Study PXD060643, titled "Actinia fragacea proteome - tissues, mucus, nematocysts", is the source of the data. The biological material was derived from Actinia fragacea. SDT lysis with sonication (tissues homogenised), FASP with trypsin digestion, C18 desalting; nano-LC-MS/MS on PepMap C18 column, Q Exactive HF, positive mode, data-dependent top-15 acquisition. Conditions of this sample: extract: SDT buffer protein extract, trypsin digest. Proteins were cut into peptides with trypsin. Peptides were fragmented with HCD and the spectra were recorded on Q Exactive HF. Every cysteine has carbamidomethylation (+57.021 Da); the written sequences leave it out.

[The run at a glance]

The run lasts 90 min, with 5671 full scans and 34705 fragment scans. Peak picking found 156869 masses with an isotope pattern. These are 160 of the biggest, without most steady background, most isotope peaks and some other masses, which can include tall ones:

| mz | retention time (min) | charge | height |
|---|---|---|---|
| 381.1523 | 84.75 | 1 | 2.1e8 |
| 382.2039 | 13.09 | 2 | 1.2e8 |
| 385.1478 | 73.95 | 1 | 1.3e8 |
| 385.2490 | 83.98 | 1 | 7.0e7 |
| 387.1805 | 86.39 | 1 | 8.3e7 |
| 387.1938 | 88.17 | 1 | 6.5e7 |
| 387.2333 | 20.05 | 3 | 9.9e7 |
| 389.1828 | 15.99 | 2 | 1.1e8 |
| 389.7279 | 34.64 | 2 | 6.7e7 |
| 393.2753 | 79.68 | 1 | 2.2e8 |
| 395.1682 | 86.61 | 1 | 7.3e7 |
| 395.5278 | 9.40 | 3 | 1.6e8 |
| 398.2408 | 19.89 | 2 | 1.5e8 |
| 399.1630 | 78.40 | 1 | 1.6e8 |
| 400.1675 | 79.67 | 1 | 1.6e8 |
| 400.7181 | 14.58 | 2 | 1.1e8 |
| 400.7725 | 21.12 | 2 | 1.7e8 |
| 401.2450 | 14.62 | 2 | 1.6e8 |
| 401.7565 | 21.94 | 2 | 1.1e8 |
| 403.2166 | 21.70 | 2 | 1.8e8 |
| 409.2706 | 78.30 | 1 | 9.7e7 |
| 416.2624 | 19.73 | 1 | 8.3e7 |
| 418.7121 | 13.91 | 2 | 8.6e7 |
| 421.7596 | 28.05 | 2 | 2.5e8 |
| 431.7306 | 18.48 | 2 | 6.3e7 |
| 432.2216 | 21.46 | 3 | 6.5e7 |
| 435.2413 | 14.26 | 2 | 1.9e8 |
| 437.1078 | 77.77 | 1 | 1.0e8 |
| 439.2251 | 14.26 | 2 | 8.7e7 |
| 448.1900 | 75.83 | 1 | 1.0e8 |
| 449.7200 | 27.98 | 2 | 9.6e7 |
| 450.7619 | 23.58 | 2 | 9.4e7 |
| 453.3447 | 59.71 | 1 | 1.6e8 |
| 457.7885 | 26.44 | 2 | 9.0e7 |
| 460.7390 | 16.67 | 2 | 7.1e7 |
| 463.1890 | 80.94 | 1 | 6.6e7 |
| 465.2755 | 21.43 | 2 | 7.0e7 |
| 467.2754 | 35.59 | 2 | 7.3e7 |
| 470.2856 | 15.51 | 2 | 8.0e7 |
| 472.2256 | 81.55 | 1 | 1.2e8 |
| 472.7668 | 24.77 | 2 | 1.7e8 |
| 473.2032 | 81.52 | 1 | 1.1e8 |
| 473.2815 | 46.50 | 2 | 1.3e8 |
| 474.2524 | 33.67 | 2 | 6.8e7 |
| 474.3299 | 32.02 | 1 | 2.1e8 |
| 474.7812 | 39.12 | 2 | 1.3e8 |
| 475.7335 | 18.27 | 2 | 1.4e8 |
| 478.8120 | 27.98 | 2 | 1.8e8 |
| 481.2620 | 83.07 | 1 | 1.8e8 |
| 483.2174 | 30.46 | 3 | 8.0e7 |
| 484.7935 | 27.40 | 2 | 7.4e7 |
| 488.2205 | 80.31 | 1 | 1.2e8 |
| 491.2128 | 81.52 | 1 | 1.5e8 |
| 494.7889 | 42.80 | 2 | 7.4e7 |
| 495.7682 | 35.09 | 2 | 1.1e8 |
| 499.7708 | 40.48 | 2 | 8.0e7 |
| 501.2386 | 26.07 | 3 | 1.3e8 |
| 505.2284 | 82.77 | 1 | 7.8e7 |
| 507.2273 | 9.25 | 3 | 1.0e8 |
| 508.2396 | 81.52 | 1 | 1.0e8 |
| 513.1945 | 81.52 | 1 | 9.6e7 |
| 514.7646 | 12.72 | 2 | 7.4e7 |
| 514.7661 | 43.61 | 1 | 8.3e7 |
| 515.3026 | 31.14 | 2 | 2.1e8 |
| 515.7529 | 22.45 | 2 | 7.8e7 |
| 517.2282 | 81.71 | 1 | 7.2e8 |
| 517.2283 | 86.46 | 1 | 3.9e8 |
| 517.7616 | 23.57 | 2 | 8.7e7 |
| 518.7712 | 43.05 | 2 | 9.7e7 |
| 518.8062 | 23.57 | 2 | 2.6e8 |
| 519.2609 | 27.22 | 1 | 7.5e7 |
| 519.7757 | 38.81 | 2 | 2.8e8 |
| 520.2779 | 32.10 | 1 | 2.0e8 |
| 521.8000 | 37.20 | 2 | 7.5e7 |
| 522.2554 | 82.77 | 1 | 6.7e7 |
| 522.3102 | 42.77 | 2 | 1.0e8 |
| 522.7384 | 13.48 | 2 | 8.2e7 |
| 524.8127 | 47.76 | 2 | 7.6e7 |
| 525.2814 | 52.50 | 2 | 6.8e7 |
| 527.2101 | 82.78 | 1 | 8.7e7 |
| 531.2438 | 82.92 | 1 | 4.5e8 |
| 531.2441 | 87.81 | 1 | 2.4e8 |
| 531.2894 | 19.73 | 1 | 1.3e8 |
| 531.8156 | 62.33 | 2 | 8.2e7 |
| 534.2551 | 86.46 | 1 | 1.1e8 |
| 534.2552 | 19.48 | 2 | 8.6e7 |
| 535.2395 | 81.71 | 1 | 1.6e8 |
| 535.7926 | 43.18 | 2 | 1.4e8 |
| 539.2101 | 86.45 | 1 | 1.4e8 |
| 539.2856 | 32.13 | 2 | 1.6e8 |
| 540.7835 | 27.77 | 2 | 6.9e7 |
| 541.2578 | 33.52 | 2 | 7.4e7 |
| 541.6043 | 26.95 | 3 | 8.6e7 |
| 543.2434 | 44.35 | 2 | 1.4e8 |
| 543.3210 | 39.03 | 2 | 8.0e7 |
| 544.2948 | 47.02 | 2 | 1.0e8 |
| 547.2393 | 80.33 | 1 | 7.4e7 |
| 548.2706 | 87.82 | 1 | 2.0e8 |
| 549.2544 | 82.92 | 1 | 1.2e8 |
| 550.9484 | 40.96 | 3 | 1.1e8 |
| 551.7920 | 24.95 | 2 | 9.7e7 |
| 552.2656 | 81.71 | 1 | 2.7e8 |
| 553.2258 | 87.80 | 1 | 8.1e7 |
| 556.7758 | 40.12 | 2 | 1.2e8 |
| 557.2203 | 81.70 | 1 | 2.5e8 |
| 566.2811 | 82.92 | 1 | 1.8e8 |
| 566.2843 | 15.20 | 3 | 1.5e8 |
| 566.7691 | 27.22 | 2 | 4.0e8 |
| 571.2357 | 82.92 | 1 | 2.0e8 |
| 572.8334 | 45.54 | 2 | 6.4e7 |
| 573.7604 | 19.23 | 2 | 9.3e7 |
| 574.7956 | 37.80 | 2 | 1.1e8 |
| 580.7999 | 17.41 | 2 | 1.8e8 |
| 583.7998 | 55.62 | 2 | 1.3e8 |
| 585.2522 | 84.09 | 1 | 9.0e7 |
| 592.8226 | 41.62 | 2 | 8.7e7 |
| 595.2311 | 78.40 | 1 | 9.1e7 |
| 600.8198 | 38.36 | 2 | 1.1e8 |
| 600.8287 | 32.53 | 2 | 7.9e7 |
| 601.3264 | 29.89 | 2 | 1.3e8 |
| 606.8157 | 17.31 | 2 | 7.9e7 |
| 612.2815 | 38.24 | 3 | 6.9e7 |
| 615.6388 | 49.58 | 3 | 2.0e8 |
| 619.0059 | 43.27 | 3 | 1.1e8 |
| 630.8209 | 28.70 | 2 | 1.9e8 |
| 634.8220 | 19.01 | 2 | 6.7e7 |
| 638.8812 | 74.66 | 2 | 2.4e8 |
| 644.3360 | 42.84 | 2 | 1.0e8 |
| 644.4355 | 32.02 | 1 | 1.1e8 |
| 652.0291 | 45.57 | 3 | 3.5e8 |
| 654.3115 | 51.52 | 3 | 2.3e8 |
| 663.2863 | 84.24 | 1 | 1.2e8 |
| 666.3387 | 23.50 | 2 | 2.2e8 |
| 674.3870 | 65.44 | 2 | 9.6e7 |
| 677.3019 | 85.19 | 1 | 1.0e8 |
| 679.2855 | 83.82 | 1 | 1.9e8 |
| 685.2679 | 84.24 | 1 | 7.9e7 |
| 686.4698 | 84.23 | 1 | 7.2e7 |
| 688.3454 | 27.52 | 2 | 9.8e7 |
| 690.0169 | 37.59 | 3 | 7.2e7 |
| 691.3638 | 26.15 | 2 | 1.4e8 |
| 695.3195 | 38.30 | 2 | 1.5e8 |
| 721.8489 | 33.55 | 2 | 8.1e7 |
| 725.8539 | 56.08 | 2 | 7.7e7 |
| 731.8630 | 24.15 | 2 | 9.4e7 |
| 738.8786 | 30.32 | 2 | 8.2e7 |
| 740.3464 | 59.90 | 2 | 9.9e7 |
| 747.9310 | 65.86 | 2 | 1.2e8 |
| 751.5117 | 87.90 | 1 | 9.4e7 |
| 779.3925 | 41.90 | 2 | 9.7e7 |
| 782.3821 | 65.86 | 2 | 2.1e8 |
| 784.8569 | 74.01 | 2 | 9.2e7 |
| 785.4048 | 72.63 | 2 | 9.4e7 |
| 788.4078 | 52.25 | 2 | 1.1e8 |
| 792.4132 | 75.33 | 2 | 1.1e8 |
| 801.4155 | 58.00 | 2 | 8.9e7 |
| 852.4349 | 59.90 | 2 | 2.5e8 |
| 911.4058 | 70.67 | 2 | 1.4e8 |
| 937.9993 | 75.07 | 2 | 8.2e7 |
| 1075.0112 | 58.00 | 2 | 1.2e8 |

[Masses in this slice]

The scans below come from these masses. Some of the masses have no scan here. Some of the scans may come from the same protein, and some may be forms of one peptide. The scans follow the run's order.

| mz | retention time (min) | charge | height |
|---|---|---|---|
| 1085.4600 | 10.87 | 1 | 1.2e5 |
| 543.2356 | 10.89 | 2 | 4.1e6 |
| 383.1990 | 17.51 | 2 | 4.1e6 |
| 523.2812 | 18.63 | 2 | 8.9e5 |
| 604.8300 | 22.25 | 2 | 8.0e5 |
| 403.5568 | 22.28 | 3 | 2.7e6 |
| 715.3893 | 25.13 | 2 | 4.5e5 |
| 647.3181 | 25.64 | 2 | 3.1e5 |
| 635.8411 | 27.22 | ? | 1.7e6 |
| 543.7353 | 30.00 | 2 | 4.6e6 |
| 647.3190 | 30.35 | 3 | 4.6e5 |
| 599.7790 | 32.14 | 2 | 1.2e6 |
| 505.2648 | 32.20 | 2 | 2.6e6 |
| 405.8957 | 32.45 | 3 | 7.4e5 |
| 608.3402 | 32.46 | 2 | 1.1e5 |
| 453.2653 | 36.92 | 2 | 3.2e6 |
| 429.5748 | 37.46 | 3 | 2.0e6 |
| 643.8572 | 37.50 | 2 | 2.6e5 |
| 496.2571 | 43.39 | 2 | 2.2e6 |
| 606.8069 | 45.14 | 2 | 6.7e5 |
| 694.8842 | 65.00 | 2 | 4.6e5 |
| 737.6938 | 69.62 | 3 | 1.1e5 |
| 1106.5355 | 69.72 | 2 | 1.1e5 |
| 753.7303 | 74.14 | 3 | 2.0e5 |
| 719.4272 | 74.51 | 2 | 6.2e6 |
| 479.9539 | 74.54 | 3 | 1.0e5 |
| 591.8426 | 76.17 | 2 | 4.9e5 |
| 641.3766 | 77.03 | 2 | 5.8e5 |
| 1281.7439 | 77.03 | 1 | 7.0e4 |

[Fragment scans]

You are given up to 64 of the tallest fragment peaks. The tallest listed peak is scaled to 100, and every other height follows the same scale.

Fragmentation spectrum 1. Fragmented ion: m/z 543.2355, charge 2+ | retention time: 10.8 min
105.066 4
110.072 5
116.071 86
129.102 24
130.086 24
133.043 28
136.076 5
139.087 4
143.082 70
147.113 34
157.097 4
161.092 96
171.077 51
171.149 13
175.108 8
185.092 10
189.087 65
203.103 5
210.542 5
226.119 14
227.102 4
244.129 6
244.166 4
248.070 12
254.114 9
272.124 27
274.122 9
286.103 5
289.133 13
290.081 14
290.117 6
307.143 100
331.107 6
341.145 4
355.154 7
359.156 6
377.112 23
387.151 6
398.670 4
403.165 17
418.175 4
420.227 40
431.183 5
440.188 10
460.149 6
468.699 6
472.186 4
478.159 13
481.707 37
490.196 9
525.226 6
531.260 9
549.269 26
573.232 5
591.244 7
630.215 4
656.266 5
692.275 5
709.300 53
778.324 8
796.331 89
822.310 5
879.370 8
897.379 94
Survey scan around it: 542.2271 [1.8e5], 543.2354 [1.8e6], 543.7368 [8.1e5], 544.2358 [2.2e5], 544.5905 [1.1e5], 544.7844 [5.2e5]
Possible identities:
  STTSCELCK, probability 0.99
Source protein: Prosaposin-like (LOC116306814, A0A6P8IZZ5, Actinia tenebrosa)
Fragment matches:
147.11	y1
307.14	y2
420.23	y3
549.27	y4
709.30	y5
355.15	y5 2+
796.33	y6
398.67	y6 2+
897.38	y7
189.09	b2
129.10	y1-H2O
130.09	y1-NH3
289.13	y2-H2O
290.12	y2-NH3
531.26	y4-H2O
692.28	y5-NH3
778.32	y6-H2O
879.37	y7-H2O
440.19	y7-H2O 2+
171.08	b2-H2O
272.12	b3-H2O
359.16	b4-H2O
161.09	a2
175.11	internal TT-CO
185.09	internal TT-H2O
203.10	internal TT
248.07	internal SC
274.12	internal LC
290.08	internal CE
377.11	internal SCE
403.17	internal CEL
478.16	internal TSCE
490.20	internal SCEL
133.04	immonium C(cam)

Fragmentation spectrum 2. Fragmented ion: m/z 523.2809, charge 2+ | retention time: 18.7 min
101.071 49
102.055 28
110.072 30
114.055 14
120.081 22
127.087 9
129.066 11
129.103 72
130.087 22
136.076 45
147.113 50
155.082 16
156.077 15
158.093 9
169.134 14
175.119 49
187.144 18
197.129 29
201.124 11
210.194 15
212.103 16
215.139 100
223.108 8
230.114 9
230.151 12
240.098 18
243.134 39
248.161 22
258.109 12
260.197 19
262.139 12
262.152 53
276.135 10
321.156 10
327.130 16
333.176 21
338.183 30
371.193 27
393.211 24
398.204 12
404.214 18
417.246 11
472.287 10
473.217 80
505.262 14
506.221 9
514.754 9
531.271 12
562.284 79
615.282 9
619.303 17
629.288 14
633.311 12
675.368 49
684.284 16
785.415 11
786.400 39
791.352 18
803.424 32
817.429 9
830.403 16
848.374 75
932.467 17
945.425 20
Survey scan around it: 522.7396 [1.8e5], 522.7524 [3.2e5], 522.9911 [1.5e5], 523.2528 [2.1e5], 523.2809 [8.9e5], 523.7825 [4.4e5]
Possible identities:
  LEQLGTAADK, probability 0.99
Source protein: Sorbitol dehydrogenase (LOC116290256, A0A6P8HKA1, Actinia tenebrosa)
Fragment matches:
147.11	y1
262.14	y2
333.18	y3
404.21	y4
505.26	y5
562.28	y6
675.37	y7
338.18	y7 2+
803.42	y8
932.47	y9
243.13	b2
371.19	b3
129.10	y1-H2O
130.09	y1-NH3
785.42	y8-H2O
786.40	y8-NH3
393.21	y8-H2O 2+
215.14	a2
212.10	internal GTA-H2O
230.11	internal GTA
258.11	internal AAD
101.07	immonium Q
102.06	immonium E

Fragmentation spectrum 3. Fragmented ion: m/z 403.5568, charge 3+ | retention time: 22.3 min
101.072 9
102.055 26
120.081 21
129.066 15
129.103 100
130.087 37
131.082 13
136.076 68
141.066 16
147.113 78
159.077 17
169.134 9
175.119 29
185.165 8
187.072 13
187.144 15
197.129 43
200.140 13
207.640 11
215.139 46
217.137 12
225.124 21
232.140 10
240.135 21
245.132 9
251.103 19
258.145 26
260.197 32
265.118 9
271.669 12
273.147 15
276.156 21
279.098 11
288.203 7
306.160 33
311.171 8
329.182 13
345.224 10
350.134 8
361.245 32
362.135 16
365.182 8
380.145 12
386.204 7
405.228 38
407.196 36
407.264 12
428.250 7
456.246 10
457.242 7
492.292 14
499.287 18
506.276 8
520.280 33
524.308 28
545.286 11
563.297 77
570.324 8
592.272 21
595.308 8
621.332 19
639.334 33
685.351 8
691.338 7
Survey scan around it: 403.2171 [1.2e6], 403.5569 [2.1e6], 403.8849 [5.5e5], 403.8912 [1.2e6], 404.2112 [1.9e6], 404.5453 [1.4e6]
Possible identities:
  AKELGADYTIK, probability 0.99
Source protein: Sorbitol dehydrogenase (LOC116290256, A0A6P8HKA1, Actinia tenebrosa)
Fragment matches:
147.11	y1
260.20	y2
361.25	y3
524.31	y4
639.33	y5
200.14	b2
329.18	b3
499.29	b5
570.32	b6
685.35	b7
129.10	y1-H2O
130.09	y1-NH3
311.17	b3-H2O
350.13	internal ADY
362.14	internal DYT-H2O
380.15	internal DYT
428.25	internal KELG
102.06	immonium E
136.08	immonium Y

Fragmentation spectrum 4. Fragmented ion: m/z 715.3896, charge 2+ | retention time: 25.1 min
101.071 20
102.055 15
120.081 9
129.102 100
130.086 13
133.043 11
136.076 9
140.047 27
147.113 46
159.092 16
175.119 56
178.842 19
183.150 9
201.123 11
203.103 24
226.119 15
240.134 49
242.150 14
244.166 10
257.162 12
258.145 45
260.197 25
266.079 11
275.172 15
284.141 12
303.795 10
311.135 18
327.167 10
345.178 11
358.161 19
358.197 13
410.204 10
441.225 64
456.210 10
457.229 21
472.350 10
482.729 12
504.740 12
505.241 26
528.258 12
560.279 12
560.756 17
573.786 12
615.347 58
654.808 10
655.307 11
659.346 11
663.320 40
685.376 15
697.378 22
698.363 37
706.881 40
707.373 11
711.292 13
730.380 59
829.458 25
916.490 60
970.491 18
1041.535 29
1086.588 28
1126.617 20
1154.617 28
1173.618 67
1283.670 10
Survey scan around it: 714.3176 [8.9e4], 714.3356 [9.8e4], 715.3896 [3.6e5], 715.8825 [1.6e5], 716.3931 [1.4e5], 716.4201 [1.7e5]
Possible identities:
  TRLENQVEALQK via the M+1 peak, probability 0.60
Source protein: Nucleoprotein TPR-like (LOC116291516, A0A6P8HFI8, Actinia tenebrosa), if the peptide is right
Fragment matches:
147.11	y1
275.17	y2
970.49	b8
1041.54	b9
1154.62	b10
129.10	y1-H2O
130.09	y1-NH3
257.16	y2-H2O
258.15	y2-NH3
1126.62	a10
101.07	immonium Q
102.06	immonium E

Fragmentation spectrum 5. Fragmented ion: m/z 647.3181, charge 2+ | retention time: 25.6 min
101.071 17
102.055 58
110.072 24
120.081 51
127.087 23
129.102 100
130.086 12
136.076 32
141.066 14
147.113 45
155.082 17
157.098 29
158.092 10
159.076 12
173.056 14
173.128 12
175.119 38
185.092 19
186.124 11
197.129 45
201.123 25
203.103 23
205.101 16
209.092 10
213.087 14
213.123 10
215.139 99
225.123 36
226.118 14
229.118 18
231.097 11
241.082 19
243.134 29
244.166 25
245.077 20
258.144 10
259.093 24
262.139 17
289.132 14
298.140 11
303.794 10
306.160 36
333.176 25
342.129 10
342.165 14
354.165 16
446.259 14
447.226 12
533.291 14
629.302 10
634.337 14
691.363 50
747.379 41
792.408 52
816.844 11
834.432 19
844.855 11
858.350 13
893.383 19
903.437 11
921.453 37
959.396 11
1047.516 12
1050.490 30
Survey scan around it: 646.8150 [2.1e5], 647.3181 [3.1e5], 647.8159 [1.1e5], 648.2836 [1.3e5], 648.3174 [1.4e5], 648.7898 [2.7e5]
Possible identities:
  ELEETGTSLADK via the M+1 peak, probability 0.99
Source protein: Nucleoprotein TPR-like (LOC116291516, A0A6P8HFI8, Actinia tenebrosa)
Fragment matches:
147.11	y1
262.14	y2
333.18	y3
446.26	y4
533.29	y5
634.34	y6
691.36	y7
792.41	y8
921.45	y9
1050.49	y10
243.13	b2
129.10	y1-H2O
130.09	y1-NH3
903.44	y9-H2O
225.12	b2-H2O
354.17	b3-H2O
102.06	a1
215.14	a2

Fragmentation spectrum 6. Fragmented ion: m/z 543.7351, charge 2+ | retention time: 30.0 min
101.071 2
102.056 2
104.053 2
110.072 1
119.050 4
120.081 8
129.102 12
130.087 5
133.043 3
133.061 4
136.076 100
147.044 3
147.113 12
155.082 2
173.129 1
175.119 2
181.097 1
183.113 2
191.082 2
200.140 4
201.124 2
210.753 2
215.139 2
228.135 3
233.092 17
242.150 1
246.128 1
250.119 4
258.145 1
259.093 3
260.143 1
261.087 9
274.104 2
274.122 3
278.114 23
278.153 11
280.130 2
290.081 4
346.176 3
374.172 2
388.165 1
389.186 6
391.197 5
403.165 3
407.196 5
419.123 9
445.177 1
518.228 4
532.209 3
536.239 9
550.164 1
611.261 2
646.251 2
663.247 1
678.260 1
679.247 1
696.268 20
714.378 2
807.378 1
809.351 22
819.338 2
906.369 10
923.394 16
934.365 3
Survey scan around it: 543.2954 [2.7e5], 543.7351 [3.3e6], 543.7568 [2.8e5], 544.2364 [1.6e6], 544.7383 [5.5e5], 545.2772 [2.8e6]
Possible identities:
  YNLCEEMK, probability 0.99
Source protein: Sorbitol dehydrogenase (LOC116290256, A0A6P8HKA1, Actinia tenebrosa)
Fragment matches:
147.11	y1
278.15	y2
407.20	y3
536.24	y4
696.27	y5
809.35	y6
923.39	y7
278.11	b2
391.20	b3
129.10	y1-H2O
130.09	y1-NH3
260.14	y2-H2O
389.19	y3-H2O
518.23	y4-H2O
678.26	y5-H2O
679.25	y5-NH3
906.37	y7-NH3
261.09	b2-NH3
374.17	b3-NH3
663.25	b5-NH3
250.12	a2
200.14	internal NL-CO
228.14	internal NL
246.13	internal LC-CO
259.09	internal EE
274.12	internal LC
290.08	internal CE
388.17	internal NLC
403.17	internal LCE
419.12	internal CEE
532.21	internal LCEE
550.16	internal CEEM
102.06	immonium E
104.05	immonium M
133.04	immonium C(cam)
136.08	immonium Y

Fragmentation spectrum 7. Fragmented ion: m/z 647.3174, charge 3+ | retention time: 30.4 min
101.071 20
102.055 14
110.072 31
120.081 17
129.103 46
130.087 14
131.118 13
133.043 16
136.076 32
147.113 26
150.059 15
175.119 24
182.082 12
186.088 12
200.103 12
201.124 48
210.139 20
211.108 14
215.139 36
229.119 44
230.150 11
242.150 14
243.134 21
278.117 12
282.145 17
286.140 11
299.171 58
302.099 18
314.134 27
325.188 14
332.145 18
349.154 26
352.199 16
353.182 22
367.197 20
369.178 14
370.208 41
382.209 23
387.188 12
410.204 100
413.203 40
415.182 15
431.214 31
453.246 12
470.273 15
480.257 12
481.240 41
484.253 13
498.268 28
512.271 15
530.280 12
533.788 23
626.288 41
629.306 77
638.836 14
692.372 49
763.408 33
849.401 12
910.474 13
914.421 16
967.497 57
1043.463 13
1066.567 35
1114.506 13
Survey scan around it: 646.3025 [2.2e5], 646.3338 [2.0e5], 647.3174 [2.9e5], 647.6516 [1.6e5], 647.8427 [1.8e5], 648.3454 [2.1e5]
Possible identities: no confident match

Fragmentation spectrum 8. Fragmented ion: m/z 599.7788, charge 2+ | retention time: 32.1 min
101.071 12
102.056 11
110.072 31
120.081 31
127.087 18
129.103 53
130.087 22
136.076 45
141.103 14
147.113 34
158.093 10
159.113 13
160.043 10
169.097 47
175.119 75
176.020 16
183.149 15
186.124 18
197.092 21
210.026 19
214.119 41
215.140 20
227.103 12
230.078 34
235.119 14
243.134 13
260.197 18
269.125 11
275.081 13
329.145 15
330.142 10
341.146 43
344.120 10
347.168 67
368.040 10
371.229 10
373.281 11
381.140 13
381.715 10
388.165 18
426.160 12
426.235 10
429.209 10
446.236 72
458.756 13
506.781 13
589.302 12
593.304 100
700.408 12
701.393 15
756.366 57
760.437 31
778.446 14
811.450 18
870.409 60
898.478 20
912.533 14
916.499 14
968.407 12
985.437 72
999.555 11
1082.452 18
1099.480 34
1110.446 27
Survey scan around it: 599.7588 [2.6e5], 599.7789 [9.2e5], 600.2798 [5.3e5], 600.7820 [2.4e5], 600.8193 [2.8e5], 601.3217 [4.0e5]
Possible identities:
  VNDNYFVGDR, probability 0.99
Source protein: Uncharacterized protein LOC116300933 (LOC116300933, A0A6P8IGG1, Actinia tenebrosa)
Fragment matches:
175.12	y1
347.17	y3
446.24	y4
593.30	y5
756.37	y6
870.41	y7
985.44	y8
1099.48	y9
214.12	b2
329.15	b3
158.09	y1-NH3
330.14	y3-NH3
429.21	y4-NH3
968.41	y8-NH3
1082.45	y9-NH3
197.09	b2-NH3
426.16	b4-NH3
186.12	a2
230.08	internal ND
344.12	internal NDN
120.08	immonium F
136.08	immonium Y

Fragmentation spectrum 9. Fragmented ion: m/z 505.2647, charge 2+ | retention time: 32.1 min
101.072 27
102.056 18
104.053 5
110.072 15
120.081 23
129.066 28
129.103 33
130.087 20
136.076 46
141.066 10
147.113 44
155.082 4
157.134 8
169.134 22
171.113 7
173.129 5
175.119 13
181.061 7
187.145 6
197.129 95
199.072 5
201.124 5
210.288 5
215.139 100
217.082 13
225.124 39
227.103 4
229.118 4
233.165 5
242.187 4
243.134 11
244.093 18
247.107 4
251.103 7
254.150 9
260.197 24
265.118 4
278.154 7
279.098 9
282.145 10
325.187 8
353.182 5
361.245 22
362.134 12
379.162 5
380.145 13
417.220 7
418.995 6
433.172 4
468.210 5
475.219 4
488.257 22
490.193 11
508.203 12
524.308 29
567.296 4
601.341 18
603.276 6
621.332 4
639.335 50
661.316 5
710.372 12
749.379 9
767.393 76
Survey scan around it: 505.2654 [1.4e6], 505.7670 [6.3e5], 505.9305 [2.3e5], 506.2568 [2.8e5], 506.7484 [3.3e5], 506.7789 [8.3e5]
Against scan 3, this peptide measures about 199.13 Da lighter. Recurring here: that scan's y1, y2, y3, y4 and y5.
Possible identities:
  ELGADYTIK, probability 0.99
Source protein: Sorbitol dehydrogenase (LOC116290256, A0A6P8HKA1, Actinia tenebrosa)
Fragment matches:
147.11	y1
260.20	y2
361.25	y3
524.31	y4
639.34	y5
710.37	y6
767.39	y7
243.13	b2
129.10	y1-H2O
130.09	y1-NH3
242.19	y2-H2O
749.38	y7-H2O
225.12	b2-H2O
282.15	b3-H2O
353.18	b4-H2O
468.21	b5-H2O
102.06	a1
215.14	a2
101.07	internal GA-CO
129.07	internal GA
171.11	internal LG
244.09	internal GAD
247.11	internal YT-H2O
251.10	internal DY-CO
265.12	internal YT
279.10	internal DY
362.13	internal DYT-H2O
380.15	internal DYT
136.08	immonium Y

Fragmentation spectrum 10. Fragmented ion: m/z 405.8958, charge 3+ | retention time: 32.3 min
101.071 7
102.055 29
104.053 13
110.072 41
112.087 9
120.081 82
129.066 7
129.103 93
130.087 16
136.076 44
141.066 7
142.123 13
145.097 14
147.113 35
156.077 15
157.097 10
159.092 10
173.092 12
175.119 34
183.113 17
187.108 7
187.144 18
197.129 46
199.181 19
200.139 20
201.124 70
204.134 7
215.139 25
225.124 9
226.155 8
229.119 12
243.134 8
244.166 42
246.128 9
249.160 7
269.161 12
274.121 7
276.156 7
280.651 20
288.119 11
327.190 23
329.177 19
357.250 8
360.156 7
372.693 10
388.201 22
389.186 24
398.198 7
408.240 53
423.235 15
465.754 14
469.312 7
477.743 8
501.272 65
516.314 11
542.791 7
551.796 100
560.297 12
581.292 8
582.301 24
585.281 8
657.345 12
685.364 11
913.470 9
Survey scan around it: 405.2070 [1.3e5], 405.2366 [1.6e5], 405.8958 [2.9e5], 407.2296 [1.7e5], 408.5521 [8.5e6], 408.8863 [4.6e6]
Possible identities:
  ITADLEELRR, probability 0.99
Source protein: Leucine-rich repeat flightless-interacting protein 2-like (LOC116294515, A0A6P8HS56, Actinia tenebrosa)
Fragment matches:
175.12	y1
408.24	y6 2+
465.75	y7 2+
501.27	y8 2+
551.80	y9 2+
215.14	b2
685.36	y5-NH3
913.47	y7-NH3
542.79	y9-H2O 2+
197.13	b2-H2O
187.14	a2
288.12	internal TAD
102.06	immonium E
112.09	immonium R-NH3

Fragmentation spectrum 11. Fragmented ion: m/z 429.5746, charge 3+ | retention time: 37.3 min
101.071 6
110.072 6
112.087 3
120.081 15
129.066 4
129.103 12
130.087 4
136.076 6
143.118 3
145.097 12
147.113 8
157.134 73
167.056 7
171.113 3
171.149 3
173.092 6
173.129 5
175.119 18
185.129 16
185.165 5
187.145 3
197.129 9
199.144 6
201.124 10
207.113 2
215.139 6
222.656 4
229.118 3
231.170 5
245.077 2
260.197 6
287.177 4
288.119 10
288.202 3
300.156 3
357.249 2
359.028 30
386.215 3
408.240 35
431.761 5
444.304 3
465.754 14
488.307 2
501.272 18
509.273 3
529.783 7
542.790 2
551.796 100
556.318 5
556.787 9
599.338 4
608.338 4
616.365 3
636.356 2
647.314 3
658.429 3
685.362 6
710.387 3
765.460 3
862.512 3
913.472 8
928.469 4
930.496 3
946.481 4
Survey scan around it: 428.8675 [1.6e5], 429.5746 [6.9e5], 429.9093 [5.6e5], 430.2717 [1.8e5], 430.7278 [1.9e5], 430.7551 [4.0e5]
Against scan 10, the neutral mass is about 71.04 Da heavier. The peaks in common include scan 10's y1, y6 2+, y7 2+, y8 2+ and y9 2+.
Possible identities:
  AITADLEELRR, probability 0.99
Source protein: Leucine-rich repeat flightless-interacting protein 2-like (LOC116294515, A0A6P8HS56, Actinia tenebrosa)
Fragment matches:
175.12	y1
444.30	y3
222.66	y3 2+
287.18	y4 2+
408.24	y6 2+
930.50	y7
465.75	y7 2+
501.27	y8 2+
551.80	y9 2+
608.34	y10 2+
185.13	b2
556.32	y4-NH3
685.36	y5-NH3
913.47	y7-NH3
542.79	y9-H2O 2+
599.34	y10-H2O 2+
157.13	a2
145.10	internal TA-CO
173.09	internal TA
187.15	internal IT-CO
197.13	internal IT-H2O
201.12	internal DL-CO
215.14	internal IT
229.12	internal DL
288.12	internal TAD
300.16	internal ADL
112.09	immonium R-NH3

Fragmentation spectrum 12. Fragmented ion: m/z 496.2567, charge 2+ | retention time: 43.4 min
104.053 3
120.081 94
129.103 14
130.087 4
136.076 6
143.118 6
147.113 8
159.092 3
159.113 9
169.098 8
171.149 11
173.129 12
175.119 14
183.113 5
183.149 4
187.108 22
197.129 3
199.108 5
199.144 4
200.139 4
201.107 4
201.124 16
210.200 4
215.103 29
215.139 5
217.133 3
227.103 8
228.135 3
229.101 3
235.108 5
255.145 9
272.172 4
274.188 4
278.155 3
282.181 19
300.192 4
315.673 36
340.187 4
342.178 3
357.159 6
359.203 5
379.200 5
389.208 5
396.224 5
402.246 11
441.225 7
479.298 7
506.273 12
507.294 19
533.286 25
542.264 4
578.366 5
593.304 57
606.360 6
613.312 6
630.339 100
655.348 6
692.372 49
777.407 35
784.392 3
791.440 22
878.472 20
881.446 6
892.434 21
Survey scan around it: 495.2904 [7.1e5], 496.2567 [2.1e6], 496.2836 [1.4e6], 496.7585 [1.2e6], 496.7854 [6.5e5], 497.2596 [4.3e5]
Possible identities:
  VDFPMQVR, probability 0.99
Source protein: Uncharacterized protein LOC116300933 (LOC116300933, A0A6P8IGG1, Actinia tenebrosa)
Fragment matches:
175.12	y1
274.19	y2
402.25	y3
533.29	y4
630.34	y5
315.67	y5 2+
777.41	y6
389.21	y6 2+
892.43	y7
215.10	b2
613.31	y5-NH3
187.11	a2
200.14	internal QV-CO
201.11	internal PM-CO
228.14	internal QV
229.10	internal PM
357.16	internal PMQ
104.05	immonium M
120.08	immonium F

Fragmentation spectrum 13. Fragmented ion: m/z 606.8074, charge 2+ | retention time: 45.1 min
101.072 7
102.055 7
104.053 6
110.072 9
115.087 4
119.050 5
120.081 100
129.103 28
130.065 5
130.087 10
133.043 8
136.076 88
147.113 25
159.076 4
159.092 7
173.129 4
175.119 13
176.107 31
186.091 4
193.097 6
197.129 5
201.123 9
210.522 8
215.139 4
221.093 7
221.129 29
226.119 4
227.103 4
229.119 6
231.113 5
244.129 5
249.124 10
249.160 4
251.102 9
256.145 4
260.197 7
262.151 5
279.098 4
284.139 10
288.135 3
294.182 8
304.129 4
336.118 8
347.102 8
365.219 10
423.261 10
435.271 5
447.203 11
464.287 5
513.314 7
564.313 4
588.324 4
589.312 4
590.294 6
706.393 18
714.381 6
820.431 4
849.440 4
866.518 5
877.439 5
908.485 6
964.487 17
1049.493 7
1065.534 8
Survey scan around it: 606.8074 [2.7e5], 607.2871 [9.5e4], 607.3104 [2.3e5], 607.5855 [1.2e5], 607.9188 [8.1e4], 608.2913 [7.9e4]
Possible identities:
  FTGSNPWYIK, probability 0.99
Source protein: Uncharacterized protein LOC116300933 (LOC116300933, A0A6P8IGG1, Actinia tenebrosa)
Fragment matches:
147.11	y1
260.20	y2
423.26	y3
706.39	y5
820.43	y6
964.49	y8
1065.53	y9
249.12	b2
129.10	y1-H2O
130.09	y1-NH3
231.11	b2-H2O
288.14	b3-H2O
221.13	a2
159.08	internal TG
256.15	internal PW-CO
284.14	internal PW
447.20	internal PWY
120.08	immonium F
136.08	immonium Y
159.09	immonium W

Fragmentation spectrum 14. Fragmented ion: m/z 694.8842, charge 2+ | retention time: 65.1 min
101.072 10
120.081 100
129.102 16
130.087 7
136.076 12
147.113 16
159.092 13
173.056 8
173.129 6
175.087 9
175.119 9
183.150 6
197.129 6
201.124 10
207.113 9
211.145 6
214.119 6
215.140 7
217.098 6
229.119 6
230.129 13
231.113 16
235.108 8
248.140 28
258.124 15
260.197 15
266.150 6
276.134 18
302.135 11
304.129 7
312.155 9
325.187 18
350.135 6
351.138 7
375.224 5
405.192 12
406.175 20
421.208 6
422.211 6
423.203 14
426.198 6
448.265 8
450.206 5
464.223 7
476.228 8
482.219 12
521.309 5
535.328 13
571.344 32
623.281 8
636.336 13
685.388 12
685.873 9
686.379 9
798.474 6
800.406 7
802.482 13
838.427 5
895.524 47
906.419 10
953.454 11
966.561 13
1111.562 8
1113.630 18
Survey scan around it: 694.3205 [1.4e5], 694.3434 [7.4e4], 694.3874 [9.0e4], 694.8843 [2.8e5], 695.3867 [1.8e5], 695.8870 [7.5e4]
Possible identities:
  QFFAPLNPVDIK, probability 0.99
Source protein: Heterogeneous nuclear ribonucleoprotein F-like isoform X1 (LOC116303941, A0A6P8IT77, Actinia tenebrosa)
Fragment matches:
147.11	y1
260.20	y2
375.22	y3
571.34	y5
685.39	y6
798.47	y7
895.52	y8
448.27	y8 2+
966.56	y9
1113.63	y10
276.13	b2
423.20	b3
129.10	y1-H2O
130.09	y1-NH3
258.12	b2-H2O
405.19	b3-H2O
406.18	b3-NH3
476.23	b4-H2O
800.41	b7-H2O
1111.56	b10-H2O
101.07	a1
248.14	a2
685.87	precursor-H2O 2+
183.15	internal PL-CO
197.13	internal PV
201.12	internal DI-CO
211.15	internal PL
229.12	internal DI
312.16	internal PVD
325.19	internal PLN
426.20	internal NPVD
521.31	internal PLNPV
636.34	internal PLNPVD
120.08	immonium F
686.38	precursor-H2O 2+ 13C

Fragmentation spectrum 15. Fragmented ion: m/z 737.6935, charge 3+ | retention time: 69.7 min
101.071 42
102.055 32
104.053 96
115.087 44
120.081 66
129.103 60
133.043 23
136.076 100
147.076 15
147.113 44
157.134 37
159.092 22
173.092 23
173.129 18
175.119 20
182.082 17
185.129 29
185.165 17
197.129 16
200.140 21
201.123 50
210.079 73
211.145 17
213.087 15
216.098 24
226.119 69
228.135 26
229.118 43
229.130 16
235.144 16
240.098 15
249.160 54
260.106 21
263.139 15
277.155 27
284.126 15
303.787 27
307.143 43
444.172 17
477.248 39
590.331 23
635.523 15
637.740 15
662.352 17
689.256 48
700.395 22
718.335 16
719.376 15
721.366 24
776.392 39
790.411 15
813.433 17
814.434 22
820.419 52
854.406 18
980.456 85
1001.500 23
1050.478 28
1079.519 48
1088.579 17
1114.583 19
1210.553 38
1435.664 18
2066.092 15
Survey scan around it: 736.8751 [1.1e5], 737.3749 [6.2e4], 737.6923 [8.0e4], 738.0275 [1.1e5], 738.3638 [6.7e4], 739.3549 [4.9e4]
Possible identities:
  YLSQGLNPQMVCTELGLCK, probability 0.99
Source protein: Prosaposin-like (LOC116306814, A0A6P8IZZ5, Actinia tenebrosa)
Fragment matches:
147.11	y1
307.14	y2
477.25	y4
590.33	y5
719.38	y6
820.42	y7
980.46	y8
1079.52	y9
1210.55	y10
1435.66	y12
718.34	y12 2+
277.16	b2
662.35	b6
776.39	b7
1001.50	b9
129.10	y1-H2O
249.16	a2
101.07	immonium Q
102.06	immonium E
104.05	immonium M
133.04	immonium C(cam)
136.08	immonium Y

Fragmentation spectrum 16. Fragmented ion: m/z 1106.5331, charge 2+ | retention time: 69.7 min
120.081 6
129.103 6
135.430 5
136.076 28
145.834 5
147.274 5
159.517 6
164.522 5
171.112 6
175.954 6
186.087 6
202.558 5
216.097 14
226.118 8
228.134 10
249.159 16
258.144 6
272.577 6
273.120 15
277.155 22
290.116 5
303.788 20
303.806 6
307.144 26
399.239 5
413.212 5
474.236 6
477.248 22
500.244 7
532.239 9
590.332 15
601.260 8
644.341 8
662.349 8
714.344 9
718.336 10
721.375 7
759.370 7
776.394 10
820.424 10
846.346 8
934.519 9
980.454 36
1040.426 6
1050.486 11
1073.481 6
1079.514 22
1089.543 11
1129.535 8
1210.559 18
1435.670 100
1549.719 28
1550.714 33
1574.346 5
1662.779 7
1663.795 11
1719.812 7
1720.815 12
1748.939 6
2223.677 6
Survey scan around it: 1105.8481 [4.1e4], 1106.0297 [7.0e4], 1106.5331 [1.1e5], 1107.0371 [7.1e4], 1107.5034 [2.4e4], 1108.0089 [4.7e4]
Possible identities:
  YLSQGLNPQMVCTELGLCK via the M+1 peak, probability 0.98
Source protein: Prosaposin-like (LOC116306814, A0A6P8IZZ5, Actinia tenebrosa)
Fragment matches:
307.14	y2
477.25	y4
590.33	y5
820.42	y7
980.45	y8
1079.51	y9
1210.56	y10
1435.67	y12
718.34	y12 2+
1549.72	y13
1662.78	y14
1719.81	y15
277.16	b2
662.35	b6
776.39	b7
129.10	y1-H2O
290.12	y2-NH3
474.24	b4-H2O
532.24	b5-NH3
644.34	b6-H2O
759.37	b7-NH3
249.16	a2
171.11	internal GL
186.09	internal QG
216.10	internal SQ
226.12	internal PQ
228.13	internal LN
273.12	internal SQG
413.21	internal QGLN
136.08	immonium Y
1550.71	y13 13C
1663.80	y14 13C
1720.82	y15 13C

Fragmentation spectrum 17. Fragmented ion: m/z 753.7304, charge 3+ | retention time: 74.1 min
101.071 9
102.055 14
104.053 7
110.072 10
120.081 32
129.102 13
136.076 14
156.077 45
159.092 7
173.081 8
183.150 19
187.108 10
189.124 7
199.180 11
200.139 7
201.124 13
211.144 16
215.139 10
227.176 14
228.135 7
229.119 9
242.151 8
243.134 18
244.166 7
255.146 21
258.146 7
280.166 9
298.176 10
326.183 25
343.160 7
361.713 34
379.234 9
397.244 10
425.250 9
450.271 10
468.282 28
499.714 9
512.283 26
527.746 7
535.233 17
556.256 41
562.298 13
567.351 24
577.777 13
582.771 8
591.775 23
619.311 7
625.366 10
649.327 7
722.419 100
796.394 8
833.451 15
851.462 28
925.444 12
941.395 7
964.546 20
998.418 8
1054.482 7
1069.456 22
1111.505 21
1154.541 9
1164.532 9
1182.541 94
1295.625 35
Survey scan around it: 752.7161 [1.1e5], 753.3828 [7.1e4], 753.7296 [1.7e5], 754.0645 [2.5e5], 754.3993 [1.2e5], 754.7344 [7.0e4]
Possible identities:
  LPDHVSFEEGALLEPLSVAVH, probability 0.99
Source protein: Sorbitol dehydrogenase (LOC116290256, A0A6P8HKA1, Actinia tenebrosa)
Fragment matches:
156.08	y1
255.15	y2
326.18	y3
425.25	y4
512.28	y5
625.37	y6
722.42	y7
361.71	y7 2+
851.46	y8
964.55	y9
211.14	b2
562.30	b5
649.33	b6
796.39	b7
925.44	b8
1054.48	b9
527.75	b9 2+
1111.51	b10
556.26	b10 2+
1182.54	b11
591.78	b11 2+
1295.63	b12
833.45	y8-H2O
1164.53	b11-H2O
582.77	b11-H2O 2+
183.15	a2
298.18	a3
1154.54	a11
187.11	internal VS
199.18	internal LL-CO
201.12	internal LS
215.14	internal LE-CO
227.18	internal LL
242.15	internal GAL
243.13	internal LE
258.15	internal SVA
397.24	internal PLSV
468.28	internal PLSVA
567.35	internal PLSVAV
102.06	immonium E
110.07	immonium H
120.08	immonium F

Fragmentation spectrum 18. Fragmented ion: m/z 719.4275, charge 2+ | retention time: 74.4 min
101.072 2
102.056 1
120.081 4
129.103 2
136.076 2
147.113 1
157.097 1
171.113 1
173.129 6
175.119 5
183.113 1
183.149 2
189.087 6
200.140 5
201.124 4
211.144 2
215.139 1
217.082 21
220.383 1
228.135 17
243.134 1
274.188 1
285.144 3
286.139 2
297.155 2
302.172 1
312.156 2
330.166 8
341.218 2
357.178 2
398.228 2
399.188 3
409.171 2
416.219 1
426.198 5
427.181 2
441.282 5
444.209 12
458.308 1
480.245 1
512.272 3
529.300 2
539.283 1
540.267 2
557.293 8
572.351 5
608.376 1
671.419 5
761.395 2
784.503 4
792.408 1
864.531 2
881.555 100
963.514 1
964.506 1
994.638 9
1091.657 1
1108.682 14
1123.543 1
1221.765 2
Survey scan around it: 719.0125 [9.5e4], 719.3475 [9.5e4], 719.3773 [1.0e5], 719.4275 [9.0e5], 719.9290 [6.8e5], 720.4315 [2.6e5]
Possible identities:
  SEINLPIVNALVR, probability 0.99
Source protein: Sorbitol dehydrogenase (LOC116290256, A0A6P8HKA1, Actinia tenebrosa)
Fragment matches:
175.12	y1
274.19	y2
458.31	y4
572.35	y5
671.42	y6
784.50	y7
881.56	y8
441.28	y8 2+
994.64	y9
1108.68	y10
1221.77	y11
217.08	b2
330.17	b3
444.21	b4
557.29	b5
864.53	y8-NH3
1091.66	y10-NH3
312.16	b3-H2O
426.20	b4-H2O
427.18	b4-NH3
539.28	b5-H2O
540.27	b5-NH3
963.51	b9-NH3
189.09	a2
302.17	a3
529.30	a5
183.15	internal LP-CO
200.14	internal IN-CO
211.14	internal LP
215.14	internal EI-CO
228.14	internal IN
243.13	internal EI
341.22	internal INL
357.18	internal EIN
608.38	internal PIVNAL
102.06	immonium E

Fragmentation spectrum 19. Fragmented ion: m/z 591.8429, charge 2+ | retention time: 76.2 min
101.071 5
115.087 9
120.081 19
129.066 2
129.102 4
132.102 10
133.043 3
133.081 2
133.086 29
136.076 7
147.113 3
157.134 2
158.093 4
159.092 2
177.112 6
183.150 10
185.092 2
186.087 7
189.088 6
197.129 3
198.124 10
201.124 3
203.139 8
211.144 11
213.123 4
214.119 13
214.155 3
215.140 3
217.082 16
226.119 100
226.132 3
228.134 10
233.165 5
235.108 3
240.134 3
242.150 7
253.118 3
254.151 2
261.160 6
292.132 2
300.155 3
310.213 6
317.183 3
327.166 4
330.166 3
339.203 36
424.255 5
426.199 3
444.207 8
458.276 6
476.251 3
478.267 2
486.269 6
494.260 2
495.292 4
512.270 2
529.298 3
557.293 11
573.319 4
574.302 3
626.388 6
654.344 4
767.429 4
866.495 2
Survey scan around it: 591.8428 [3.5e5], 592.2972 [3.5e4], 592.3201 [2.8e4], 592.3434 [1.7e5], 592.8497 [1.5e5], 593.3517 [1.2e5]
Against scan 18, this peptide measures about 255.17 Da lighter. Shared peaks include scan 18's b2, b3, b4 and b5. Shifted by that mass: that scan's y4 to 203.14 (y2 here), y5 to 317.18 (y3 here), y8 to 626.39 (y6 here).
Possible identities:
  SEINLPIVNAL, probability 0.99
Source protein: Sorbitol dehydrogenase (LOC116290256, A0A6P8HKA1, Actinia tenebrosa)
Fragment matches:
132.10	y1
203.14	y2
317.18	y3
626.39	y6
217.08	b2
330.17	b3
444.21	b4
557.29	b5
654.34	b6
767.43	b7
866.50	b8
300.16	y3-NH3
426.20	b4-H2O
189.09	a2
529.30	a5

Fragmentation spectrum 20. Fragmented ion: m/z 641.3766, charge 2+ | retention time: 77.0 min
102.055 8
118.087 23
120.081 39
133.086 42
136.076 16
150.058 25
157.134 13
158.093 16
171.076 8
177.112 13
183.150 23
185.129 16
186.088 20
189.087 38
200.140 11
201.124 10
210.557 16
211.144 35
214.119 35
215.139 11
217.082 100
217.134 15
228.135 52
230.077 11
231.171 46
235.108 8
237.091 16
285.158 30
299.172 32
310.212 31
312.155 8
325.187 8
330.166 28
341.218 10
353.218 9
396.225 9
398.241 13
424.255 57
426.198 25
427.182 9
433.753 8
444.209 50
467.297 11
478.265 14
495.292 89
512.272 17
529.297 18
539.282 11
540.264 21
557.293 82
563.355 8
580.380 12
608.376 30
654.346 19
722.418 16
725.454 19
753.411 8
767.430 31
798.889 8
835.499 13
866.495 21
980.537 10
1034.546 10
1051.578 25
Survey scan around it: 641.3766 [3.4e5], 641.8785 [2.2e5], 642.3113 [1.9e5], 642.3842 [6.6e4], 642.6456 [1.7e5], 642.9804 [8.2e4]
Against scan 19, the neutral mass is about 99.07 Da heavier. Recurring here: that scan's b2, b3, b4, b5, b6, b7 and b8. Moved by the same mass: that scan's y1 to 231.17 (y2 here), y6 to 725.45 (y7 here).
Possible identities:
  SEINLPIVNALV, probability 0.99
Source protein: Sorbitol dehydrogenase (LOC116290256, A0A6P8HKA1, Actinia tenebrosa)
Fragment matches:
118.09	y1
231.17	y2
725.45	y7
217.08	b2
330.17	b3
444.21	b4
557.29	b5
654.35	b6
767.43	b7
866.50	b8
980.54	b9
1051.58	b10
398.24	y4-H2O
312.16	b3-H2O
426.20	b4-H2O
427.18	b4-NH3
539.28	b5-H2O
540.26	b5-NH3
1034.55	b10-NH3
189.09	a2
529.30	a5
285.16	internal VNA
299.17	internal NAL
310.21	internal PIV
325.19	internal NLP
341.22	internal INL
424.26	internal PIVN
495.29	internal PIVNA
608.38	internal PIVNAL
102.06	immonium E

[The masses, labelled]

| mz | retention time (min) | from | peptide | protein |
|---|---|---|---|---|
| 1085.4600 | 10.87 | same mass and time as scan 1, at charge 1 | STTSCELCK | Prosaposin-like (A0A6P8IZZ5) |
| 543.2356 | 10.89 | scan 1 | STTSCELCK | Prosaposin-like (A0A6P8IZZ5) |
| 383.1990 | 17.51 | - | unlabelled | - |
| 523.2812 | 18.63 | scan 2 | LEQLGTAADK | Sorbitol dehydrogenase (A0A6P8HKA1) |
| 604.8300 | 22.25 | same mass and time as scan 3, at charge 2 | AKELGADYTIK | Sorbitol dehydrogenase (A0A6P8HKA1) |
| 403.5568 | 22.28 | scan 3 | AKELGADYTIK | Sorbitol dehydrogenase (A0A6P8HKA1) |
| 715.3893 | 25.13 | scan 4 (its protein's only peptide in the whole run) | TRLENQVEALQK via the M+1 peak (uncertain) | Nucleoprotein TPR-like (A0A6P8HFI8), if the peptide is right (rests on one peptide) |
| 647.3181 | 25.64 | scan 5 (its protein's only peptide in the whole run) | ELEETGTSLADK via the M+1 peak | Nucleoprotein TPR-like (A0A6P8HFI8) (rests on one peptide) |
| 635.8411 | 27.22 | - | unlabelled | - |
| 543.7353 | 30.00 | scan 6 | YNLCEEMK | Sorbitol dehydrogenase (A0A6P8HKA1) |
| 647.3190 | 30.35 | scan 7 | unlabelled | - |
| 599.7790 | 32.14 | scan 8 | VNDNYFVGDR | Uncharacterized protein LOC116300933 (A0A6P8IGG1) |
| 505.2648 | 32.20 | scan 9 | ELGADYTIK | Sorbitol dehydrogenase (A0A6P8HKA1) |
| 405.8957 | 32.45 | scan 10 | ITADLEELRR | Leucine-rich repeat flightless-interacting protein 2-like (A0A6P8HS56) |
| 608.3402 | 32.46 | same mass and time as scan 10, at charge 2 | ITADLEELRR | Leucine-rich repeat flightless-interacting protein 2-like (A0A6P8HS56) |
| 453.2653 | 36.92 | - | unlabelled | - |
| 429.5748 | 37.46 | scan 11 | AITADLEELRR | Leucine-rich repeat flightless-interacting protein 2-like (A0A6P8HS56) |
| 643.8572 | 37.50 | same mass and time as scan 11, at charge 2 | AITADLEELRR | Leucine-rich repeat flightless-interacting protein 2-like (A0A6P8HS56) |
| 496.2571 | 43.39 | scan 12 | VDFPMQVR | Uncharacterized protein LOC116300933 (A0A6P8IGG1) |
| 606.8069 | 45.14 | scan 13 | FTGSNPWYIK | Uncharacterized protein LOC116300933 (A0A6P8IGG1) |
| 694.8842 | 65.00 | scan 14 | QFFAPLNPVDIK | Heterogeneous nuclear ribonucleoprotein F-like isoform X1 (A0A6P8IT77) |
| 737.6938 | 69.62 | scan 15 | YLSQGLNPQMVCTELGLCK | Prosaposin-like (A0A6P8IZZ5) |
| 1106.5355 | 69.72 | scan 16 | YLSQGLNPQMVCTELGLCK via the M+1 peak | Prosaposin-like (A0A6P8IZZ5) |
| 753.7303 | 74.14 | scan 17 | LPDHVSFEEGALLEPLSVAVH | Sorbitol dehydrogenase (A0A6P8HKA1) |
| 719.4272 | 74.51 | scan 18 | SEINLPIVNALVR | Sorbitol dehydrogenase (A0A6P8HKA1) |
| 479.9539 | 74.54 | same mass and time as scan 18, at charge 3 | SEINLPIVNALVR | Sorbitol dehydrogenase (A0A6P8HKA1) |
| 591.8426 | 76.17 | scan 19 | SEINLPIVNAL | Sorbitol dehydrogenase (A0A6P8HKA1) |
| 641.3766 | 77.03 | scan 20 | SEINLPIVNALV | Sorbitol dehydrogenase (A0A6P8HKA1) |
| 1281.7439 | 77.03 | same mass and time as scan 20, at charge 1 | SEINLPIVNALV | Sorbitol dehydrogenase (A0A6P8HKA1) |

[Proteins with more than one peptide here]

- Scans 1, 15 and 16: 2 peptides of Prosaposin-like (LOC116306814, A0A6P8IZZ5, Actinia tenebrosa). These scans cover residues 116-134 and 157-165 of its 352 residues.
- Scans 2, 3, 6, 9, 17, 18, 19 and 20: 8 peptides of Sorbitol dehydrogenase (LOC116290256, A0A6P8HKA1, Actinia tenebrosa). These scans cover residues 108-115, 140-160, 210-220, 234-243 and 275-287 of its 351 residues.
- Scans 8, 12 and 13: 3 peptides of Uncharacterized protein LOC116300933 (LOC116300933, A0A6P8IGG1, Actinia tenebrosa). These scans cover residues 164-173, 200-209 and 213-220 of its 1042 residues.
- Scans 10 and 11: 2 peptides of Leucine-rich repeat flightless-interacting protein 2-like (LOC116294515, A0A6P8HS56, Actinia tenebrosa). These scans cover residues 282-292 of its 386 residues.